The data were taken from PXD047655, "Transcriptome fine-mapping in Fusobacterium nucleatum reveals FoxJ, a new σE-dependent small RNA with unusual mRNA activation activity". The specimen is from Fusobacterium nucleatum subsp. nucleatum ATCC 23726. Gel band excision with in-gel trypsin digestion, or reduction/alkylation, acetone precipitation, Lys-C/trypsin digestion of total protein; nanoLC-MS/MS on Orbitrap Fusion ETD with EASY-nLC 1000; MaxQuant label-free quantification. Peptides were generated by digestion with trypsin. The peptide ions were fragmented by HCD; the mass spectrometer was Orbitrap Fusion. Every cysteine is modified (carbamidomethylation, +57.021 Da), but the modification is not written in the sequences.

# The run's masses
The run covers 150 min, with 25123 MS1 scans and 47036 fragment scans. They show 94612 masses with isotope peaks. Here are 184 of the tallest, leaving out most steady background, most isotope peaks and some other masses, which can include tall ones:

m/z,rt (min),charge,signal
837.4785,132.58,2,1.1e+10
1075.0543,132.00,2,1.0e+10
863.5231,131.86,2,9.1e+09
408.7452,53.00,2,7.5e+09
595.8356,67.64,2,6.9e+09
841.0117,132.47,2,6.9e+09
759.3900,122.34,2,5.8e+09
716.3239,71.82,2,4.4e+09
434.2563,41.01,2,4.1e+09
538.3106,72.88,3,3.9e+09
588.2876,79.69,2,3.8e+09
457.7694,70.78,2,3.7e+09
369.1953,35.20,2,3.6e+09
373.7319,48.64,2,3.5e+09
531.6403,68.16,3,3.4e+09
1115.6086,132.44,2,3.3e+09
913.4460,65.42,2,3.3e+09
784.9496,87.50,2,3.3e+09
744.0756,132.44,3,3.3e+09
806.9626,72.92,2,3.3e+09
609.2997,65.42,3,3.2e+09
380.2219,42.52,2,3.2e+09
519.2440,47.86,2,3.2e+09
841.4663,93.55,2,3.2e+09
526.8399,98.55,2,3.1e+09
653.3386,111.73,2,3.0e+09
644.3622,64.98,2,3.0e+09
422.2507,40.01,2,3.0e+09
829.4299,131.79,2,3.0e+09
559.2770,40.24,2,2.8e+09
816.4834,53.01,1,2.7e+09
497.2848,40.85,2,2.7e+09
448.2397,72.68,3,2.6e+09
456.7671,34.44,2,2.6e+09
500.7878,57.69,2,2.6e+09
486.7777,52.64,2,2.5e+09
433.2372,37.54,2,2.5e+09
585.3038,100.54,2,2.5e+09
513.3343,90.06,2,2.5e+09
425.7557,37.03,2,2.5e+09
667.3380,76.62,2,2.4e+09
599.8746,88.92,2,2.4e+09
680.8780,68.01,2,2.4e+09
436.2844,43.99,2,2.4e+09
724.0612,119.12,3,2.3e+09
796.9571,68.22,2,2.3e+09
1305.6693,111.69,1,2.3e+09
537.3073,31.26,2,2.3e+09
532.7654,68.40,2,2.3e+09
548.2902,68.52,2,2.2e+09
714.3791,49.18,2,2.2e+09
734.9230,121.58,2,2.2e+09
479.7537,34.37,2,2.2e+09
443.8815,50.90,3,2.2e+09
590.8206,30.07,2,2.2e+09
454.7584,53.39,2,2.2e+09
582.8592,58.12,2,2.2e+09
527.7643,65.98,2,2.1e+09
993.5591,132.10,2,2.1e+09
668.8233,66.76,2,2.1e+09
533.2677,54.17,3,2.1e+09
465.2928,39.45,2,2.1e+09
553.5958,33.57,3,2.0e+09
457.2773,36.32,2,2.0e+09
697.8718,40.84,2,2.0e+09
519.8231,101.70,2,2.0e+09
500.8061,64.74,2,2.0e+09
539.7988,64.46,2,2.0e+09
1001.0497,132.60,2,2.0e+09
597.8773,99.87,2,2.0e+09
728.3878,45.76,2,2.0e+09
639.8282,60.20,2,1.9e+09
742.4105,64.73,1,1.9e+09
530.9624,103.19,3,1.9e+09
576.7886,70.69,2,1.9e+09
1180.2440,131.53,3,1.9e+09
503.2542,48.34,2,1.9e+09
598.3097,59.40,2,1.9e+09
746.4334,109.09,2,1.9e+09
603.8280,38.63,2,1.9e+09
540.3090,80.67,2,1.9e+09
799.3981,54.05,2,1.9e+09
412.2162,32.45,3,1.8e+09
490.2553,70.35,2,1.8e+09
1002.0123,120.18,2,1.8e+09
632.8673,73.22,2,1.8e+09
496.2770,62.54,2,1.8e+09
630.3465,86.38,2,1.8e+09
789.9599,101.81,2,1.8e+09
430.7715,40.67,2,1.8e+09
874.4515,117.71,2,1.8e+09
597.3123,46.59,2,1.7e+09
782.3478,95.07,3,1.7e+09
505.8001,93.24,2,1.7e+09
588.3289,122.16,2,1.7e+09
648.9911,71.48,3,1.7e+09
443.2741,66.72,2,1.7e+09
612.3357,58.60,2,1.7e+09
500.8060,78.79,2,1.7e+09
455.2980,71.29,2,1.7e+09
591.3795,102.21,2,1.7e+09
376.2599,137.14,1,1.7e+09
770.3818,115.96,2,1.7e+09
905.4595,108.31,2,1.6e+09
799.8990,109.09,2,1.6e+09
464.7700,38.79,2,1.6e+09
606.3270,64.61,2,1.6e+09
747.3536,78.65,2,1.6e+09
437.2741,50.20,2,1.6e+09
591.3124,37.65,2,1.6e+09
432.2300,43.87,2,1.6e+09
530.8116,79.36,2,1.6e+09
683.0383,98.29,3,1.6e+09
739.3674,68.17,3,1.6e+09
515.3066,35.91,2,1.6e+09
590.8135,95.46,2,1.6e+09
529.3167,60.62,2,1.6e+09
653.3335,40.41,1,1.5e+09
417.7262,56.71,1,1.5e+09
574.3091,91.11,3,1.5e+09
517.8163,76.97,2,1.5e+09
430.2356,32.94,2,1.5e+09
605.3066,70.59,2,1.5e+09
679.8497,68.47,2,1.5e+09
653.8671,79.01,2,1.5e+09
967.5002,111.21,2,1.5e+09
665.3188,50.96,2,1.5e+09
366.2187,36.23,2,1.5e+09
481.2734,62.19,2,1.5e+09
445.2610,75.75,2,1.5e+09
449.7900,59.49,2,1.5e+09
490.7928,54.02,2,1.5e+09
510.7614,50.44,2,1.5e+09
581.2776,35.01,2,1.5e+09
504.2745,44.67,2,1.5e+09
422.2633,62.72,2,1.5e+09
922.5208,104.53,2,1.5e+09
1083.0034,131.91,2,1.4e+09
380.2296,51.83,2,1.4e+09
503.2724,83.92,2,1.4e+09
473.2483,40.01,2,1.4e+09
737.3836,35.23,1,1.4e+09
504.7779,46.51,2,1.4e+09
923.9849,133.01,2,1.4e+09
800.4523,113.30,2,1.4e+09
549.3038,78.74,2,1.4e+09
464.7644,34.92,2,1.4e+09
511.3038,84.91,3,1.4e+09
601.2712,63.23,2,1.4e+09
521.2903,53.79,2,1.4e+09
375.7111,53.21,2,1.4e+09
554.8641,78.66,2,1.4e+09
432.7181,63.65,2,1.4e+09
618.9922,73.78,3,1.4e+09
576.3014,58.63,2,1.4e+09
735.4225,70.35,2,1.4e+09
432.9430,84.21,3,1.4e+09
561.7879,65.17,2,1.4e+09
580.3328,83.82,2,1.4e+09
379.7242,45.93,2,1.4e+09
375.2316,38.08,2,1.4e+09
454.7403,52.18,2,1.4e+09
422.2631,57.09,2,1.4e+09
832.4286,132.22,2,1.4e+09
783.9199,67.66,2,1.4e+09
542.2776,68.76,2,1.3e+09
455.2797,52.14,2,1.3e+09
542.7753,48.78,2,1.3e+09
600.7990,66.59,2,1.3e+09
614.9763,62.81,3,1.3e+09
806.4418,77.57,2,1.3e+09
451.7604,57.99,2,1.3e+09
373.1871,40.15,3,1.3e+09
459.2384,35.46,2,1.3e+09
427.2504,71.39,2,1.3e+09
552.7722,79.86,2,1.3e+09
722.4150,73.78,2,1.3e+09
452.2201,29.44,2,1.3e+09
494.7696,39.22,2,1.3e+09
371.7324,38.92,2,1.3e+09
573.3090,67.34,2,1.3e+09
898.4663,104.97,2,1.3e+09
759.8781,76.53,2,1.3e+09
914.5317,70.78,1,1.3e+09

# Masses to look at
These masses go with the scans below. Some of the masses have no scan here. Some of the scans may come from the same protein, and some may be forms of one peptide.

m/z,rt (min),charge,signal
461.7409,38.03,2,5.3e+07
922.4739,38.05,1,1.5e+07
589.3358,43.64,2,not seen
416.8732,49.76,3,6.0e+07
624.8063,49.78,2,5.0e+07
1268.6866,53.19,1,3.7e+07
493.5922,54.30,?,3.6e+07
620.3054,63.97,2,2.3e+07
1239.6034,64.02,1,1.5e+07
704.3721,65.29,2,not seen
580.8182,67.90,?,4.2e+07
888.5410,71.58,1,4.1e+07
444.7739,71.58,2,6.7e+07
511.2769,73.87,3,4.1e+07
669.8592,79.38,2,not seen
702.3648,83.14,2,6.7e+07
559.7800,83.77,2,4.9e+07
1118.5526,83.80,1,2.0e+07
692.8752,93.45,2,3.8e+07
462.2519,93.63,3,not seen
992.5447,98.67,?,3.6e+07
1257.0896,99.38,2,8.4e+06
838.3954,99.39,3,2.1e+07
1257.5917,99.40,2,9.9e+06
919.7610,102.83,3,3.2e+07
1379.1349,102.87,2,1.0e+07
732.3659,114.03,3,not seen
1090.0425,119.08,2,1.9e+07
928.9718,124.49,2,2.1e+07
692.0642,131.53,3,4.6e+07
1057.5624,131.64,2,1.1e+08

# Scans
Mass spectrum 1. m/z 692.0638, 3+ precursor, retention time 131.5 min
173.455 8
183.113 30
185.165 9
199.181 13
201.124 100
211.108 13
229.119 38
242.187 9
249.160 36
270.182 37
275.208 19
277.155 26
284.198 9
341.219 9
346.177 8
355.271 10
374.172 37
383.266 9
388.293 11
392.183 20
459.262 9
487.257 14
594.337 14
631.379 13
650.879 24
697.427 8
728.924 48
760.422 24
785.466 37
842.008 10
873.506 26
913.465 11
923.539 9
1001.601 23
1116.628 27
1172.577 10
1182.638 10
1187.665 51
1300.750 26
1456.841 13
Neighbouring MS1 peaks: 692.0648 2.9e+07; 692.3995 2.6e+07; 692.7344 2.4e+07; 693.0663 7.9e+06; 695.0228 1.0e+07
Ions assigned:
- 275.208: y(2) +KK
- 388.293: y(3) +L
- 631.379: y(5) +NE
- 760.422: y(6) +E
- 873.506: y(7) +I
- 1001.601: y(8) +K
- 1116.628: y(9) +D
- 1187.665: y(10) +A
- 594.337: y(10)²⁺
- 1300.750: y(11) +I
- 650.879: y(11)²⁺
- 1456.841: y(13) +GV
- 728.924: y(13)²⁺
- 785.466: y(14)²⁺ +I
- 842.008: y(15)²⁺ +L
- 923.539: y(16)²⁺ +Y
- 229.119: b(2) +EV
- 392.183: b(3) +Y
- 211.108: b(2)-H2O
- 374.172: b(3)-H2O
- 487.257: b(4)-H2O
- 201.124: a(2)
- 242.187: KI internal
- 249.160: YL-CO internal
- 270.182: IGV internal
- 277.155: YL internal
- 284.198: LIG internal
- 341.219: GVIA internal
- 383.266: LIGV internal
Leading candidate: EVYLIGVIADKIENELKK, 99%
From: UDP-N-acetylmuramoylalanine--D-glutamate ligase (murD, Q8RDQ1)

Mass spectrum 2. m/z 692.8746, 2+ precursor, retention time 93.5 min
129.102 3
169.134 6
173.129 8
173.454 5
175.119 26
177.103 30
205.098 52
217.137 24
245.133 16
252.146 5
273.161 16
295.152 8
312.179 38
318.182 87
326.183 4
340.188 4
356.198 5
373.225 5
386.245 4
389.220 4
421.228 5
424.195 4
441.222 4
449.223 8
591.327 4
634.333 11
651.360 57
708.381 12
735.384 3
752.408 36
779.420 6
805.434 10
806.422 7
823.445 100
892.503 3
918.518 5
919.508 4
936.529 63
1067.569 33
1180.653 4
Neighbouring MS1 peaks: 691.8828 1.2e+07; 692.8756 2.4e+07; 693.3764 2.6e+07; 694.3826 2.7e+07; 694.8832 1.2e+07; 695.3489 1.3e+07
Ions assigned:
- 175.119: y(1) +R
- 312.179: y(2) +H
- 441.222: y(3) +E
- 651.360: y(5) +PL
- 752.408: y(6) +T
- 823.445: y(7) +A
- 936.529: y(8) +I
- 1067.569: y(9) +M
- 1180.653: y(10) +L
- 205.098: b(2) +GF
- 318.182: b(3) +L
- 449.223: b(4) +M
- 295.152: y(2)-NH3
- 424.195: y(3)-NH3
- 634.333: y(5)-NH3
- 735.384: y(6)-NH3
- 805.434: y(7)-H2O
- 806.422: y(7)-NH3
- 918.518: y(8)-H2O
- 919.508: y(8)-NH3
- 177.103: a(2)
- 421.228: a(4)
- 217.137: LM-CO internal
- 245.133: LM internal
- 340.188: PLE internal
Leading candidate: GFLMIATPLEHR, 99%
From: a variant or close relative of UDP-N-acetylmuramoylalanine--D-glutamate ligase (murD, Q8RDQ1)

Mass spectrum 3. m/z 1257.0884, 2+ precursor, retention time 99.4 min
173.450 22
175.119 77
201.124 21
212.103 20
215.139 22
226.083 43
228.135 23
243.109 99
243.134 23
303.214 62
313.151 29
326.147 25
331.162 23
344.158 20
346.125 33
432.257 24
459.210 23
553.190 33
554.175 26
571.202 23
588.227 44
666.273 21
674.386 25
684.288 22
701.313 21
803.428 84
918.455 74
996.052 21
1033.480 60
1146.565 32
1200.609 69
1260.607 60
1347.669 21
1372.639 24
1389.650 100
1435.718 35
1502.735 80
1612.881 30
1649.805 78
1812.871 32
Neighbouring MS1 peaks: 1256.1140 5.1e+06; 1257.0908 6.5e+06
Ions assigned:
- 175.119: y(1) +R
- 303.214: y(2) +K
- 432.257: y(3) +E
- 674.386: y(5) +EI
- 803.428: y(6) +E
- 918.455: y(7) +D
- 1033.480: y(8) +D
- 1146.565: y(9) +I
- 1260.607: y(10) +N
- 1389.650: y(11) +E
- 1502.735: y(12) +I
- 1649.805: y(13) +F
- 1812.871: y(14) +Y
- 243.109: b(2) +NQ
- 344.158: b(3) +T
- 588.227: b(5) +ED
- 701.313: b(6) +L
- 226.083: b(2)-NH3
- 326.147: b(3)-H2O
- 571.202: b(5)-NH3
- 684.288: b(6)-NH3
- 215.139: IE-CO internal
- 228.135: NI internal
- 243.134: IE internal
- 346.125: TED internal
- 459.210: TEDL internal
Leading candidate: NQTEDLYFIENIDDEEIEKR, 99%
From: UDP-N-acetylmuramoylalanine--D-glutamate ligase (murD, Q8RDQ1)

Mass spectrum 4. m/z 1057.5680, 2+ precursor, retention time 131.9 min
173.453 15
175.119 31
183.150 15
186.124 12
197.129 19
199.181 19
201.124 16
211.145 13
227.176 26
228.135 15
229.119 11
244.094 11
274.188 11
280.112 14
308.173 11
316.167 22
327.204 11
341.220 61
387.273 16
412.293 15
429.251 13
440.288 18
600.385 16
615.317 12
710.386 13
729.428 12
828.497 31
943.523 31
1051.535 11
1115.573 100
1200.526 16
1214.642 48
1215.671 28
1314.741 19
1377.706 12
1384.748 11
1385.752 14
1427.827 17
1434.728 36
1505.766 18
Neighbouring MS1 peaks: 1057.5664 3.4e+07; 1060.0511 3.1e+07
Ions assigned:
- 308.173: b(3) +GIH
Leading candidate: GIHNLENTLFMVATAEILK, 50% / MLHSRGVAMENKPFAIGVR via the M+1 peak, 15%
Different peptides fit this precursor.
From: UDP-N-acetylmuramoylalanine--D-glutamate ligase (murD, Q8RDQ1), if the peptide is right

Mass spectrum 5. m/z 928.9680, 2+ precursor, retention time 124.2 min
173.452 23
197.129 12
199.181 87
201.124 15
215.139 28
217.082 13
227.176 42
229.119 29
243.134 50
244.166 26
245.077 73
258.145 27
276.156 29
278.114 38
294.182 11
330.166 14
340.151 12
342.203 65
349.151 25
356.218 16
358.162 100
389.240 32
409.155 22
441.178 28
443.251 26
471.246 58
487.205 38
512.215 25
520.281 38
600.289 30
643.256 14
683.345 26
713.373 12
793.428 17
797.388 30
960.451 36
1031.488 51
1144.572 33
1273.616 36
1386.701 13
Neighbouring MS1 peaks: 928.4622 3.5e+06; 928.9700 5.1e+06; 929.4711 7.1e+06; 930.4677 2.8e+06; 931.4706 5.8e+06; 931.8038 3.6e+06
Ions assigned:
- 276.156: y(2) +EK
- 389.240: y(3) +I
- 520.281: y(4) +M
- 683.345: y(5) +Y
- 797.388: y(6) +N
- 960.451: y(7) +Y
- 1031.488: y(8) +A
- 1144.572: y(9) +I
- 1273.616: y(10) +E
- 1386.701: y(11) +I
- 227.176: b(2) +IL
- 342.203: b(3) +D
- 471.246: b(4) +E
- 713.373: b(6) +IE
- 258.145: y(2)-H2O
- 199.181: a(2)
- 443.251: a(4)
- 201.124: LD-CO internal
- 215.139: EI-CO internal
- 217.082: DE-CO internal
- 229.119: LD internal
- 243.134: EI internal
- 245.077: DE internal
- 278.114: YN internal
- 340.151: LDE-H2O internal
- 349.151: AYN internal
- 356.218: IEI internal
- 358.162: LDE internal
- 409.155: NYM internal
- 441.178: YNY internal
- 487.205: DEIE internal
- 512.215: AYNY internal
Leading candidate: ILDEIEIAYNYMIEK, 99%
From: UDP-N-acetylmuramoylalanine--D-glutamate ligase (murD, Q8RDQ1)

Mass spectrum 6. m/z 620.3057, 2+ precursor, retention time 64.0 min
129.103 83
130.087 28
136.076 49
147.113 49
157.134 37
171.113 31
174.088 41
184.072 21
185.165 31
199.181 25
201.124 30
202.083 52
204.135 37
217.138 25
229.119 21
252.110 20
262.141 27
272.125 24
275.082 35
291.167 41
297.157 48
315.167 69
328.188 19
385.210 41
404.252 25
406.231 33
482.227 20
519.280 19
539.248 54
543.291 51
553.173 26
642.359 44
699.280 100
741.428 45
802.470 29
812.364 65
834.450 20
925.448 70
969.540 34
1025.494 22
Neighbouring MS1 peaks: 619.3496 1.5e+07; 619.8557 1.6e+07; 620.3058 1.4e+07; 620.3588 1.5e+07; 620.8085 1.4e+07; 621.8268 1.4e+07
Ions assigned:
- 147.113: y(1) +K
- 262.141: y(2) +D
- 482.227: y(4) +GY
- 539.248: y(5) +G
- 699.280: y(6) +C
- 812.364: y(7) +I
- 925.448: y(8) +L
- 202.083: b(2) +NS
- 315.167: b(3) +I
- 129.103: y(1)-H2O
- 130.087: y(1)-NH3
- 184.072: b(2)-H2O
- 297.157: b(3)-H2O
- 174.088: a(2)
- 201.124: SI internal
- 275.082: CGG internal
- 136.076: imm(Y)
Leading candidate: NSILICGGYDK, 99%
From: UDP-N-acetylmuramoylalanine--D-glutamate ligase (murD, Q8RDQ1)
Likely also present: LGVDIVVHSATK (2+, m/z 619.86): b(2) 171.113, b(4) 385.210, y(4) 406.231, y(5) 543.291, y(6) 642.359, y(7) 741.428, y(9) 969.540

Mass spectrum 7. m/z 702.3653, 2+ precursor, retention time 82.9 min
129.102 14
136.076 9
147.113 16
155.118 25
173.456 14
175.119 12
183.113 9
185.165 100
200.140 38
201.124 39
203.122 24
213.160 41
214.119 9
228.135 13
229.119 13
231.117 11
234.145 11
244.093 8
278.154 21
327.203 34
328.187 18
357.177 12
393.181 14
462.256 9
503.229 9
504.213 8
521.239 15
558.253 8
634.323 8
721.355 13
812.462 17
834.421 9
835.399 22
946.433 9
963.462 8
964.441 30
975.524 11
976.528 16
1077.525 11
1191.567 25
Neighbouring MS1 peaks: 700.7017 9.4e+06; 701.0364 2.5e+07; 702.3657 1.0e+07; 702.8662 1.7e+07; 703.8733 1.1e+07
Ions assigned:
- 147.113: y(1) +K
- 278.154: y(2) +M
- 393.181: y(3) +D
- 521.239: y(4) +Q
- 634.323: y(5) +L
- 721.355: y(6) +S
- 835.399: y(7) +N
- 964.441: y(8) +E
- 1077.525: y(9) +I
- 1191.567: y(10) +N
- 213.160: b(2) +LV
- 327.203: b(3) +N
- 129.102: y(1)-H2O
- 503.229: y(4)-H2O
- 504.213: y(4)-NH3
- 946.433: y(8)-H2O
- 185.165: a(2)
- 183.113: SL-H2O internal
- 200.140: NI-CO internal
- 201.124: SL internal
- 214.119: VN internal
- 228.135: NI internal
- 244.093: EN internal
- 357.177: NIE internal
Leading candidate: LVNIENSLQDMK, 50% / LVNLENSLQDMK, 50%
I/L variants: identical fragment masses.
From: a variant or close relative of UDP-N-acetylmuramoylalanine--D-glutamate ligase (murD, Q8RDQ1)

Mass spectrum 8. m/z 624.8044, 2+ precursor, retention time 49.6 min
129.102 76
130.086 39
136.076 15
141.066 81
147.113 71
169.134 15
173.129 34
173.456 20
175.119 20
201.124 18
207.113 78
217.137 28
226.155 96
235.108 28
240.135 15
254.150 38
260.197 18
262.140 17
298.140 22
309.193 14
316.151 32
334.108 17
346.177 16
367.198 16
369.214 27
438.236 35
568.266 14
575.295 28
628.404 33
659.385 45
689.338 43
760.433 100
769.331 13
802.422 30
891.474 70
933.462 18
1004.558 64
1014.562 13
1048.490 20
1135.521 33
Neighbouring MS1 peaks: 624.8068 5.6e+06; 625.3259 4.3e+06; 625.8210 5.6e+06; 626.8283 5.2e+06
Ions assigned:
- 147.113: y(1) +K
- 367.198: y(3) +GY
- 438.236: y(4) +A
- 575.295: y(5) +H
- 689.338: y(6) +N
- 802.422: y(7) +L
- 933.462: y(8) +M
- 1048.490: y(9) +D
- 1135.521: y(10) +S
- 568.266: y(10)²⁺
- 201.124: b(2) +IS
- 316.151: b(3) +D
- 129.102: y(1)-H2O
- 130.086: y(1)-NH3
- 298.140: b(3)-H2O
- 173.129: a(2)
- 334.108: SDM internal
- 136.076: imm(Y)
Leading candidate: ISDMLNHAGYK, 99%
From: UDP-N-acetylmuramoylalanine--D-glutamate ligase (murD, Q8RDQ1)

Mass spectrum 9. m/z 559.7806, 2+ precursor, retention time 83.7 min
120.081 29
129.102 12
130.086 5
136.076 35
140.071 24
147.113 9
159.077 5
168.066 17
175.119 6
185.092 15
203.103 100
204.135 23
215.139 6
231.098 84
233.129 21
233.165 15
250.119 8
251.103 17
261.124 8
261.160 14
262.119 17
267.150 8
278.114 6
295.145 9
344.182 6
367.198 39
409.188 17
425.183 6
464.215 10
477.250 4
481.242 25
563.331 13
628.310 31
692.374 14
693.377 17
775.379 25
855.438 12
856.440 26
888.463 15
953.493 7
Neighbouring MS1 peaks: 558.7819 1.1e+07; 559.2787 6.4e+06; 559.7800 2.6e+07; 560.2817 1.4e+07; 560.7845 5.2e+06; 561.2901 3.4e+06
Ions assigned:
- 147.113: y(1) +K
- 204.135: y(2) +G
- 367.198: y(3) +Y
- 481.242: y(4) +N
- 628.310: y(5) +F
- 775.379: y(6) +F
- 888.463: y(7) +L
- 231.098: b(2) +TE
- 344.182: b(3) +L
- 129.102: y(1)-H2O
- 130.086: y(1)-NH3
- 464.215: y(4)-NH3
- 203.103: a(2)
- 233.165: LF-CO internal
- 250.119: NY-CO internal
- 261.160: LF internal
- 262.119: FN internal
- 267.150: FF-CO internal
- 278.114: NY internal
- 295.145: FF internal
- 409.188: FFN internal
- 425.183: FNY internal
- 120.081: imm(F)
- 136.076: imm(Y)
Leading candidate: TELFFNYGK, 99%
From: UDP-N-acetylmuramoylalanine--D-glutamate ligase (murD, Q8RDQ1)

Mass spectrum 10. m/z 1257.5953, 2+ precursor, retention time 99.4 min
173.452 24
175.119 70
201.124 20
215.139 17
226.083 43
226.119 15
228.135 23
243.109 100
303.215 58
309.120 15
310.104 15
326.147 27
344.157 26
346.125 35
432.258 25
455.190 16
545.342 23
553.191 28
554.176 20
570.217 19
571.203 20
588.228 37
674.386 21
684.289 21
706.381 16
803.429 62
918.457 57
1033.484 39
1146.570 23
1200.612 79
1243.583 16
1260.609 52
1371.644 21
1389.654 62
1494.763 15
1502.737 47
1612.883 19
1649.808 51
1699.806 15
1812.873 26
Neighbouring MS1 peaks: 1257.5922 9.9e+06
Ions assigned:
- 175.119: y(1) +R
- 303.215: y(2) +K
- 432.258: y(3) +E
- 545.342: y(4) +I
- 674.386: y(5) +E
- 803.429: y(6) +E
- 918.457: y(7) +D
- 1033.484: y(8) +D
- 1146.570: y(9) +I
- 1260.609: y(10) +N
- 1389.654: y(11) +E
- 1502.737: y(12) +I
- 1649.808: y(13) +F
- 1812.873: y(14) +Y
- 243.109: b(2) +NQ
- 344.157: b(3) +T
- 588.228: b(5) +ED
- 1243.583: y(10)-NH3
- 1371.644: y(11)-H2O
- 226.083: b(2)-NH3
- 326.147: b(3)-H2O
- 455.190: b(4)-H2O
- 570.217: b(5)-H2O
- 571.203: b(5)-NH3
- 684.289: b(6)-NH3
- 228.135: NI internal
- 346.125: TED internal
Leading candidate: NQTEDLYFIENIDDEEIEKR via the M+1 peak, 99%
From: UDP-N-acetylmuramoylalanine--D-glutamate ligase (murD, Q8RDQ1)

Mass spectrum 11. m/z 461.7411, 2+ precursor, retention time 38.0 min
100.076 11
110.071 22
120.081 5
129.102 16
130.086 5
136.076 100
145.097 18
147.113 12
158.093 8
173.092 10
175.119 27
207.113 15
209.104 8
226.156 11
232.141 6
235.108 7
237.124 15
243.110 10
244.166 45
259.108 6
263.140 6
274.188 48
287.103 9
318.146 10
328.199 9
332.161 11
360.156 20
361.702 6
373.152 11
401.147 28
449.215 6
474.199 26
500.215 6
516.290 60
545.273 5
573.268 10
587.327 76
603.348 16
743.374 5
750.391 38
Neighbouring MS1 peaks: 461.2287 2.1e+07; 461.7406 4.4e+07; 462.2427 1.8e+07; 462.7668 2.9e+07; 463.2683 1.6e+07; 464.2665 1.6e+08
Ions assigned:
- 175.119: y(1) +R
- 232.141: y(2) +G
- 516.290: y(5) +GNI
- 587.327: y(6) +A
- 750.391: y(7) +Y
- 173.092: b(2) +AT
- 158.093: y(1)-NH3
- 328.199: y(3)-NH3
- 318.146: b(3)-H2O
- 145.097: a(2)
- 207.113: YA-CO internal
- 235.108: YA internal
- 243.110: AGN internal
- 136.076: imm(Y)
Leading candidate: ATYAGNIGR, 99%
From: UDP-N-acetylmuramoylalanine--D-glutamate ligase (murD, Q8RDQ1)

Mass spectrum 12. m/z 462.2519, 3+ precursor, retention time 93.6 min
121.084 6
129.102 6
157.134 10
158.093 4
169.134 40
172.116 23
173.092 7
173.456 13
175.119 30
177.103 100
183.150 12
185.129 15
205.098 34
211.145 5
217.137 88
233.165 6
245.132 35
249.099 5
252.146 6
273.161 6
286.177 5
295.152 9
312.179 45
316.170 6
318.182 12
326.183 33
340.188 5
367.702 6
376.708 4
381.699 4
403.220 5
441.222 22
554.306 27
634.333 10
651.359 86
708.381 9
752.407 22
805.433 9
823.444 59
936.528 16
Same neutral mass as scan 2, at another charge and at about the same time. Shared peaks include that scan's b(3), y(1), y(2), y(3), y(5), y(6), y(7) and y(8).
Ions assigned:
- 175.119: y(1) +R
- 312.179: y(2) +H
- 441.222: y(3) +E
- 554.306: y(4) +L
- 651.359: y(5) +P
- 326.183: y(5)²⁺
- 752.407: y(6) +T
- 376.708: y(6)²⁺
- 823.444: y(7) +A
- 936.528: y(8) +I
- 205.098: b(2) +GF
- 318.182: b(3) +L
- 158.093: y(1)-NH3
- 295.152: y(2)-NH3
- 634.333: y(5)-NH3
- 367.702: y(6)-H2O²⁺
- 805.433: y(7)-H2O
- 403.220: y(7)-H2O²⁺
- 177.103: a(2)
- 157.134: IA-CO internal
- 173.092: AT internal
- 183.150: PL-CO internal
- 185.129: IA internal
- 211.145: PL internal
- 217.137: LM-CO internal
- 245.132: LM internal
- 286.177: IAT internal
- 316.170: MIA internal
- 340.188: PLE internal
Leading candidate: GFLMIATPLEHR, 99%
From: a variant or close relative of UDP-N-acetylmuramoylalanine--D-glutamate ligase (murD, Q8RDQ1)

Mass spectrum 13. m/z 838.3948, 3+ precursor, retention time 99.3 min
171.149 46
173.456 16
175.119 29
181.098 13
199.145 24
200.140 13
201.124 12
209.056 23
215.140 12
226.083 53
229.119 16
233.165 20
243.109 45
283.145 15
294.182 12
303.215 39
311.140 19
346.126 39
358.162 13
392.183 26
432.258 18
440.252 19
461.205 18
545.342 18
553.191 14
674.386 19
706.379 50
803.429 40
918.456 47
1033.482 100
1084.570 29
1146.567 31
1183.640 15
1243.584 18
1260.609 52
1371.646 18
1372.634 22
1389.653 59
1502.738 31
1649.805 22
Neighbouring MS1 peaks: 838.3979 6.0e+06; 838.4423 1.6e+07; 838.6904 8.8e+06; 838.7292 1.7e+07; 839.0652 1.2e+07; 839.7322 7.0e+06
Same neutral mass as scan 3, in a different charge state and at about the same time. Recurring here: that scan's y(6), y(7), y(8), y(9), y(10), y(11), y(12) and y(13).
Ions assigned:
- 175.119: y(1) +R
- 303.215: y(2) +K
- 432.258: y(3) +E
- 545.342: y(4) +I
- 674.386: y(5) +E
- 803.429: y(6) +E
- 918.456: y(7) +D
- 1033.482: y(8) +D
- 1146.567: y(9) +I
- 1260.609: y(10) +N
- 1389.653: y(11) +E
- 1502.738: y(12) +I
- 1649.805: y(13) +F
- 243.109: b(2) +NQ
- 1243.584: y(10)-NH3
- 1371.646: y(11)-H2O
- 1372.634: y(11)-NH3
- 226.083: b(2)-NH3
- 201.124: DL-CO internal
- 229.119: DL internal
- 283.145: YF-CO internal
- 311.140: YF internal
- 346.126: TED internal
- 358.162: EDL internal
- 392.183: DLY internal
Leading candidate: NQTEDLYFIENIDDEEIEKR, 99%
From: UDP-N-acetylmuramoylalanine--D-glutamate ligase (murD, Q8RDQ1)

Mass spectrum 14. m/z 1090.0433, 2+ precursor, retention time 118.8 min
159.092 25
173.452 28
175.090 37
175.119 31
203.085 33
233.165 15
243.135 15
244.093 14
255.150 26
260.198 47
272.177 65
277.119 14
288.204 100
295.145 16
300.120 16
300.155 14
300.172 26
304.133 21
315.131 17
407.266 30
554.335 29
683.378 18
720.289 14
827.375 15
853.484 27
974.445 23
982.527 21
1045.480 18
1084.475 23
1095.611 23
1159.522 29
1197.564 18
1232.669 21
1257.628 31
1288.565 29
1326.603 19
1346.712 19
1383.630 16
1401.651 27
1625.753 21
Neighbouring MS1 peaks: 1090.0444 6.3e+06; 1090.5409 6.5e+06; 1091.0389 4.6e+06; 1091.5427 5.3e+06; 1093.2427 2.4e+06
Ions assigned:
- 260.198: y(2) +IK
- 407.266: y(3) +F
- 554.335: y(4) +F
- 683.378: y(5) +E
- 853.484: y(7) +GL
- 982.527: y(8) +E
- 1095.611: y(9) +L
- 1232.669: y(10) +H
- 1346.712: y(11) +N
- 203.085: b(2) +AM
- 304.133: b(3) +T
- 720.289: b(7)
- 1084.475: b(10) +LNH
- 1197.564: b(11) +L
- 1326.603: b(12) +E
- 1383.630: b(13) +G
- 1625.753: b(15) +LE
- 175.090: a(2)
- 243.135: LE internal
- 277.119: EF internal
- 295.145: FF internal
- 300.155: LEG internal
Leading candidate: AMTSEEALNHLEGLEFFIK, 99%
From: UDP-N-acetylmuramoylalanine--D-glutamate ligase (murD, Q8RDQ1)
Likely also present: WIAENYLENAFCYTDIR (2+, m/z 1089.50): y(1) 175.119, y(2) 288.204, b(2) 300.172, y(6) 827.375, y(7) 974.445, y(8) 1045.480, y(9) 1159.522, y(10) 1288.565, y(11) 1401.651

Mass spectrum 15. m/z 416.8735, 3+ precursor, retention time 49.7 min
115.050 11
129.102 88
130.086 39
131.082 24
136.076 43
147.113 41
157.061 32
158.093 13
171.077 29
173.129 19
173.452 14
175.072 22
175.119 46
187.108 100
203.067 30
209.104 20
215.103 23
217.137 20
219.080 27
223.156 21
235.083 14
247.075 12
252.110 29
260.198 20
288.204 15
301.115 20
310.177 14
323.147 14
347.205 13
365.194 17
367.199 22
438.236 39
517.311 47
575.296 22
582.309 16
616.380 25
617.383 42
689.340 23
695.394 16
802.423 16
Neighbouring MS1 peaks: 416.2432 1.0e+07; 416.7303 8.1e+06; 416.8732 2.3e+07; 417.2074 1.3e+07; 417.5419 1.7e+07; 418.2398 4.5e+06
The same neutral mass as scan 8, in a different charge state and at about the same time. Shared peaks include that scan's y(1), y(3), y(4), y(5), y(6) and y(7).
Ions assigned:
- 147.113: y(1) +K
- 310.177: y(2) +Y
- 367.199: y(3) +G
- 438.236: y(4) +A
- 575.296: y(5) +H
- 689.340: y(6) +N
- 802.423: y(7) +L
- 129.102: y(1)-H2O
- 130.086: y(1)-NH3
- 173.129: a(2)
- 323.147: NHA internal
- 365.194: LNH internal
- 136.076: imm(Y)
Leading candidate: ISDMLNHAGYK, 99%
From: UDP-N-acetylmuramoylalanine--D-glutamate ligase (murD, Q8RDQ1)

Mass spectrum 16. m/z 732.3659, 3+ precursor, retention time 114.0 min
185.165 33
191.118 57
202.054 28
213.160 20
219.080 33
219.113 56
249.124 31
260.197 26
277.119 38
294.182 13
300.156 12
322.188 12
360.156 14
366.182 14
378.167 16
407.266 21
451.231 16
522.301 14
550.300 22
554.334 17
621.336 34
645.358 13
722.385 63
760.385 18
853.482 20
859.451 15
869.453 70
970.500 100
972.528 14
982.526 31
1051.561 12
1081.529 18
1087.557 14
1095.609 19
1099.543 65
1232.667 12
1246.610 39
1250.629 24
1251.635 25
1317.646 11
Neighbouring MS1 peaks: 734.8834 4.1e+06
Against scan 14, the neutral mass is about 16.00 Da heavier. Recurring here: scan 14's y(2), y(3), y(4), y(7), y(8), y(9) and y(10).
Ions assigned:
- 260.197: y(2) +IK
- 407.266: y(3) +F
- 554.334: y(4) +F
- 853.482: y(7) +GLE
- 982.526: y(8) +E
- 1095.609: y(9) +L
- 1232.667: y(10) +H
- 219.080: b(2) +AM(ox)
Leading candidate: AM(ox)TSEEALNHLEGLEFFIK, 90%
From: UDP-N-acetylmuramoylalanine--D-glutamate ligase (murD, Q8RDQ1)
Likely also present: FAFETFTAVERF (2+, m/z 732.86): b(2) 219.113, y(2) 322.188, b(3) 366.182, y(3) 451.231, y(4) 550.300, y(5) 621.336, y(6) 722.385, y(7) 869.453, y(8) 970.500, y(9) 1099.543, y(10) 1246.610, y(11) 1317.646

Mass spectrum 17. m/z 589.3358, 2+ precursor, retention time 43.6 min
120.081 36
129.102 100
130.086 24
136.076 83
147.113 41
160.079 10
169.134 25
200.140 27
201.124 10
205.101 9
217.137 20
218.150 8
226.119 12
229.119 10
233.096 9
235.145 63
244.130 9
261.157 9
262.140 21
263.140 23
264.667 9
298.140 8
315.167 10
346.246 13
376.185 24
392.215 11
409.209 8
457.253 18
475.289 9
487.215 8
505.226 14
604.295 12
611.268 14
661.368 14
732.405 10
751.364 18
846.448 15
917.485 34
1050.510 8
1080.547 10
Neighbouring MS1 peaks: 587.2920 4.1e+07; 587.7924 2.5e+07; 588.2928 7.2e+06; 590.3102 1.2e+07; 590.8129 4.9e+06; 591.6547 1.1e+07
Ions assigned:
- 147.113: y(1) +K
- 262.140: y(2) +D
- 376.185: y(3) +N
- 200.140: b(2) +KA
- 315.167: b(3) +D
- 129.102: y(1)-H2O
- 130.086: y(1)-NH3
- 244.130: y(2)-H2O
- 732.405: y(6)-H2O
- 298.140: b(3)-NH3
- 120.081: imm(F)
Leading candidate: KADIFVKNDK, 70%
From: a variant or close relative of UDP-N-acetylmuramoylalanine--D-glutamate ligase (murD, Q8RDQ1), if the peptide is right
Likely also present: VYANAWEAKK (2+, m/z 590.31): b(2) 263.140, y(3) 346.246, y(4) 475.289, y(5) 661.368, y(7) 846.448, y(8) 917.485, y(9) 1080.547

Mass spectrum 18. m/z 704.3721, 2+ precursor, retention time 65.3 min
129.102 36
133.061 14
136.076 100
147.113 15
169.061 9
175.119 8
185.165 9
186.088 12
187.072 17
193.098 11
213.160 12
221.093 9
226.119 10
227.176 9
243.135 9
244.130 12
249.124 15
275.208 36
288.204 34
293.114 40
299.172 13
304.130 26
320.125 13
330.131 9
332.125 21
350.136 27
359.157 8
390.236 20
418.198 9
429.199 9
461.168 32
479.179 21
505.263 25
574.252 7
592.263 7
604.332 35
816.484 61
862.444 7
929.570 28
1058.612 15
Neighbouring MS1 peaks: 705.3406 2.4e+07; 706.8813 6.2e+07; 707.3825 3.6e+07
Ions assigned:
- 147.113: y(1) +K
- 275.208: y(2) +K
- 390.236: y(3) +D
- 505.263: y(4) +D
- 604.332: y(5) +V
- 816.484: y(7) +IV
- 929.570: y(8) +I
- 1058.612: y(9) +E
- 187.072: b(2) +EG
- 350.136: b(3) +Y
- 479.179: b(4) +E
- 592.263: b(5) +I
- 129.102: y(1)-H2O
- 169.061: b(2)-H2O
- 332.125: b(3)-H2O
- 461.168: b(4)-H2O
- 574.252: b(5)-H2O
- 185.165: IV-CO internal
- 193.098: GY-CO internal
- 213.160: IV internal
- 221.093: GY internal
- 227.176: II internal
- 243.135: EI internal
- 244.130: DK internal
- 293.114: YE internal
- 330.131: VDD internal
- 359.157: DDK internal
- 429.199: VVDD internal
- 136.076: imm(Y)
Leading candidate: EGYEIIVVDDKK, 99%
From: a variant or close relative of UDP-N-acetylmuramoylalanine--D-glutamate ligase (murD, Q8RDQ1)

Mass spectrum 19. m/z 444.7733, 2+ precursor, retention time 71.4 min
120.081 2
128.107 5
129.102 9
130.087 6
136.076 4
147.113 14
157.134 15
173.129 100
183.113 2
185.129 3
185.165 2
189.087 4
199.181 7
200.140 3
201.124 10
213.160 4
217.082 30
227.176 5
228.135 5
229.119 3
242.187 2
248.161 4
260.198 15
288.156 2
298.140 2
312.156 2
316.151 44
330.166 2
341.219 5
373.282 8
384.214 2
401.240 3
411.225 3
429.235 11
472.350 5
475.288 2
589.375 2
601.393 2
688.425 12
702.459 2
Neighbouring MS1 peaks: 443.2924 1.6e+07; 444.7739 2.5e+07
Ions assigned:
- 147.113: y(1) +K
- 260.198: y(2) +L
- 373.282: y(3) +L
- 472.350: y(4) +V
- 601.393: y(5) +E
- 688.425: y(6) +S
- 201.124: b(2) +SL
- 288.156: b(3) +S
- 129.102: y(1)-H2O
- 130.087: y(1)-NH3
- 242.187: y(2)-H2O
- 183.113: b(2)-H2O
- 173.129: a(2)
- 185.165: VL-CO internal
- 189.087: SE-CO internal
- 199.181: LL-CO internal
- 213.160: VL internal
- 217.082: SE internal
- 227.176: LL internal
- 229.119: EV internal
- 298.140: SEV-H2O internal
- 312.156: LSE-H2O internal
- 316.151: SEV internal
- 330.166: LSE internal
- 429.235: LSEV internal
Leading candidate: SLSEVLLK, 95%
From: UDP-N-acetylmuramoylalanine--D-glutamate ligase (murD, Q8RDQ1)

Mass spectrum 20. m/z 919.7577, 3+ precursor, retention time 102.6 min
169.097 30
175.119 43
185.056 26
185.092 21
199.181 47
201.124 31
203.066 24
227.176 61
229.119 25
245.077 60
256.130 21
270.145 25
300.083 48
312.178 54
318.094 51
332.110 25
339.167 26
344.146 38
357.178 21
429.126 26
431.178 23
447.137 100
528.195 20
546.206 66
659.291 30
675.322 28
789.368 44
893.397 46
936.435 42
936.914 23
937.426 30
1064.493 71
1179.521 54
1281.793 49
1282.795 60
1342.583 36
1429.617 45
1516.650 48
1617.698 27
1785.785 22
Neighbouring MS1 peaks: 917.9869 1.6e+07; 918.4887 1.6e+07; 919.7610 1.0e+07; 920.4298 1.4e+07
Ions assigned:
- 175.119: y(1) +R
- 312.178: y(2) +H
- 675.322: y(5) +SFE
- 789.368: y(6) +N
- 936.435: y(7) +F
- 1064.493: y(8) +Q
- 1179.521: y(9) +D
- 1342.583: y(10) +Y
- 1429.617: y(11) +S
- 1516.650: y(12) +S
- 1617.698: y(13) +T
- 1785.785: y(15) +PA
- 893.397: y(15)²⁺
- 936.914: y(16)²⁺ +S
- 203.066: b(2) +DS
- 318.094: b(3) +D
- 447.137: b(4) +E
- 546.206: b(5) +V
- 659.291: b(6) +I
- 185.056: b(2)-H2O
- 300.083: b(3)-H2O
- 429.126: b(4)-H2O
- 528.195: b(5)-H2O
- 169.097: PA internal
- 185.092: SP internal
- 199.181: IL-CO internal
- 201.124: LS internal
- 227.176: IL internal
- 229.119: EV internal
- 245.077: DE internal
- 256.130: SPA internal
- 270.145: PAT internal
- 332.110: SDE internal
- 344.146: DEV internal
- 357.178: SPAT internal
- 431.178: SDEV internal
Leading candidate: DSDEVILLSPATSSYDQFNSFEHR, 99%
From: UDP-N-acetylmuramoylalanine--D-glutamate ligase (murD, Q8RDQ1)

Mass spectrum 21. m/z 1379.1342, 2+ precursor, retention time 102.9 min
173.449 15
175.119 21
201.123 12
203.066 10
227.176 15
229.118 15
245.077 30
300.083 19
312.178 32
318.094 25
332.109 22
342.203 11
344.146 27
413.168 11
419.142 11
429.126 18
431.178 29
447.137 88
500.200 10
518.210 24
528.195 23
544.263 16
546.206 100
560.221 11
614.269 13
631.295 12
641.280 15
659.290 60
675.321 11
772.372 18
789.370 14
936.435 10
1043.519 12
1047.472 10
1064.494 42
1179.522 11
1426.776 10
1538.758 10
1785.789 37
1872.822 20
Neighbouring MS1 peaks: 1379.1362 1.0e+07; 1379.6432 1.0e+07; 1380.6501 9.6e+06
Same neutral mass as scan 20, in a different charge state and at about the same time. Recurring here: that scan's y(1), y(2), y(5), y(6), y(7), y(8), y(9) and y(15).
Ions assigned:
- 175.119: y(1) +R
- 312.178: y(2) +H
- 675.321: y(5) +SFE
- 789.370: y(6) +N
- 936.435: y(7) +F
- 1064.494: y(8) +Q
- 1179.522: y(9) +D
- 1785.789: y(15)
- 1872.822: y(16) +S
- 203.066: b(2) +DS
- 318.094: b(3) +D
- 447.137: b(4) +E
- 546.206: b(5) +V
- 659.290: b(6) +I
- 772.372: b(7) +L
- 1047.472: y(8)-NH3
- 300.083: b(3)-H2O
- 429.126: b(4)-H2O
- 528.195: b(5)-H2O
- 641.280: b(6)-H2O
- 419.142: a(4)
- 518.210: a(5)
- 631.295: a(6)
- 201.123: LS internal
- 227.176: IL internal
- 229.118: EV internal
- 245.077: DE internal
- 332.109: SDE internal
- 342.203: EVI internal
- 344.146: DEV internal
- 431.178: SDEV internal
Leading candidate: DSDEVILLSPATSSYDQFNSFEHR, 99%
From: UDP-N-acetylmuramoylalanine--D-glutamate ligase (murD, Q8RDQ1)

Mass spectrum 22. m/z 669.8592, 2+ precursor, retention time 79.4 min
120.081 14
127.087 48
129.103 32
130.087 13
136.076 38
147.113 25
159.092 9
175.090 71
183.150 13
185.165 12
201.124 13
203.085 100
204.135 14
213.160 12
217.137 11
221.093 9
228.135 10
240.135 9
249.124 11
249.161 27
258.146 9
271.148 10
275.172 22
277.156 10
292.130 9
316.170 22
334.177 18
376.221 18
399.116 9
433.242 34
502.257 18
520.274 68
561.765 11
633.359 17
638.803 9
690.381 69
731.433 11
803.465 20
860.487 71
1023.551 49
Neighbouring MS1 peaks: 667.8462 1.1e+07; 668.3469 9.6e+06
Ions assigned:
- 147.113: y(1) +K
- 275.172: y(3) +GA
- 376.221: y(4) +T
- 433.242: y(5) +G
- 520.274: y(6) +S
- 633.359: y(7) +I
- 690.381: y(8) +G
- 803.465: y(9) +L
- 860.487: y(10) +G
- 1023.551: y(11) +Y
- 203.085: b(2) +AM
- 316.170: b(3) +I
- 129.103: y(1)-H2O
- 130.087: y(1)-NH3
- 201.124: y(2)-NH3
- 258.146: y(3)-NH3
- 175.090: a(2)
- 221.093: YG internal
- 228.135: GLG internal
- 249.161: IY-CO internal
- 277.156: IY internal
- 334.177: IYG internal
- 136.076: imm(Y)
Leading candidate: AMIYGLGISGTGAK, 99%
From: UDP-N-acetylmuramoylalanine--D-glutamate ligase (murD, Q8RDQ1)

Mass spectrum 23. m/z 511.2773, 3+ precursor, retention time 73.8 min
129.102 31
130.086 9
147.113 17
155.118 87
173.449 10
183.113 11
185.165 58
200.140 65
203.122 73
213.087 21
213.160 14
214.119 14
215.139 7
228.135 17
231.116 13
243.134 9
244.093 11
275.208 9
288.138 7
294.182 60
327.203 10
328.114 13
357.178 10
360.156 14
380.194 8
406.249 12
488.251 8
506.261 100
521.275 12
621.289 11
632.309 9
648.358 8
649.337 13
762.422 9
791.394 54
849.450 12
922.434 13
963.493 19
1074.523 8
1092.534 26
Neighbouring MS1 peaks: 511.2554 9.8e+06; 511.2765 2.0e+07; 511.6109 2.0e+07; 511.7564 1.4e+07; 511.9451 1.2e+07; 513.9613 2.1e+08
Ions assigned:
- 147.113: y(1) +K
- 275.208: y(2) +K
- 406.249: y(3) +M
- 521.275: y(4) +D
- 649.337: y(5) +Q
- 762.422: y(6) +L
- 849.450: y(7) +S
- 963.493: y(8) +N
- 1092.534: y(9) +E
- 213.160: b(2) +LV
- 327.203: b(3) +N
- 129.102: y(1)-H2O
- 130.086: y(1)-NH3
- 632.309: y(5)-NH3
- 1074.523: y(9)-H2O
- 185.165: a(2)
- 357.178: NIE internal
Leading candidate: LVNIENSLQDMKK, 50% / LVNLENSLQDMKK, 50%
I/L variants: identical fragment masses.
From: a variant or close relative of UDP-N-acetylmuramoylalanine--D-glutamate ligase (murD, Q8RDQ1)
Likely also present: VMGIDPDFK (2+, m/z 511.26): b(2) 231.116, b(3) 288.138, y(2) 294.182, y(4) 506.261, y(5) 621.289, y(7) 791.394, y(8) 922.434

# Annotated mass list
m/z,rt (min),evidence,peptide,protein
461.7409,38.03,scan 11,ATYAGNIGR,murD
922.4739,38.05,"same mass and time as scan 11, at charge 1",ATYAGNIGR,murD
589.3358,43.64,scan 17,KADIFVKNDK (uncertain),"a variant or close relative of murD, if the peptide is right"
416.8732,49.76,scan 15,ISDMLNHAGYK,murD
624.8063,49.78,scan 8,ISDMLNHAGYK,murD
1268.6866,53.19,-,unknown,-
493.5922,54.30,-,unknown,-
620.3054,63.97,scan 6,NSILICGGYDK,murD
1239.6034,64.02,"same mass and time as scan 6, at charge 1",NSILICGGYDK,murD
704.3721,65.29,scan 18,EGYEIIVVDDKK,a variant or close relative of murD
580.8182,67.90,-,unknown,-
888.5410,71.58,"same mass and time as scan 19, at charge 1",SLSEVLLK,murD
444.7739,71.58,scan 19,SLSEVLLK,murD
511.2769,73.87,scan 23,LVNIENSLQDMKK (I or L uncertain),a variant or close relative of murD
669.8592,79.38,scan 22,AMIYGLGISGTGAK,murD
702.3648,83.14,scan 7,LVNIENSLQDMK (I or L uncertain),a variant or close relative of murD
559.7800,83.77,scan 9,TELFFNYGK,murD
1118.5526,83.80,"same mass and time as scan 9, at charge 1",TELFFNYGK,murD
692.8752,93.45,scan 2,GFLMIATPLEHR,a variant or close relative of murD
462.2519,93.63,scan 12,GFLMIATPLEHR,a variant or close relative of murD
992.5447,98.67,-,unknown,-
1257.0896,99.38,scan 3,NQTEDLYFIENIDDEEIEKR,murD
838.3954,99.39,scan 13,NQTEDLYFIENIDDEEIEKR,murD
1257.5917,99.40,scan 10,NQTEDLYFIENIDDEEIEKR via the M+1 peak,murD
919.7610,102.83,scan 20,DSDEVILLSPATSSYDQFNSFEHR,murD
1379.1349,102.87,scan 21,DSDEVILLSPATSSYDQFNSFEHR,murD
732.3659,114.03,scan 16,AM(ox)TSEEALNHLEGLEFFIK,murD
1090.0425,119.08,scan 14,AMTSEEALNHLEGLEFFIK,murD
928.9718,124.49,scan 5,ILDEIEIAYNYMIEK,murD
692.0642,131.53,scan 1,EVYLIGVIADKIENELKK,murD
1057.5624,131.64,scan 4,GIHNLENTLFMVATAEILK (uncertain),"murD, if the peptide is right"

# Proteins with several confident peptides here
- Scans 1, 2, 3, 5, 6, 7, 8, 9, 10, 11, 12, 13, 14, 15, 16, 18, 19, 20, 21, 22 and 23: 15 peptides of UDP-N-acetylmuramoylalanine--D-glutamate ligase (murD, Q8RDQ1) or of its close relatives. Scans 4 and 17 may belong here too.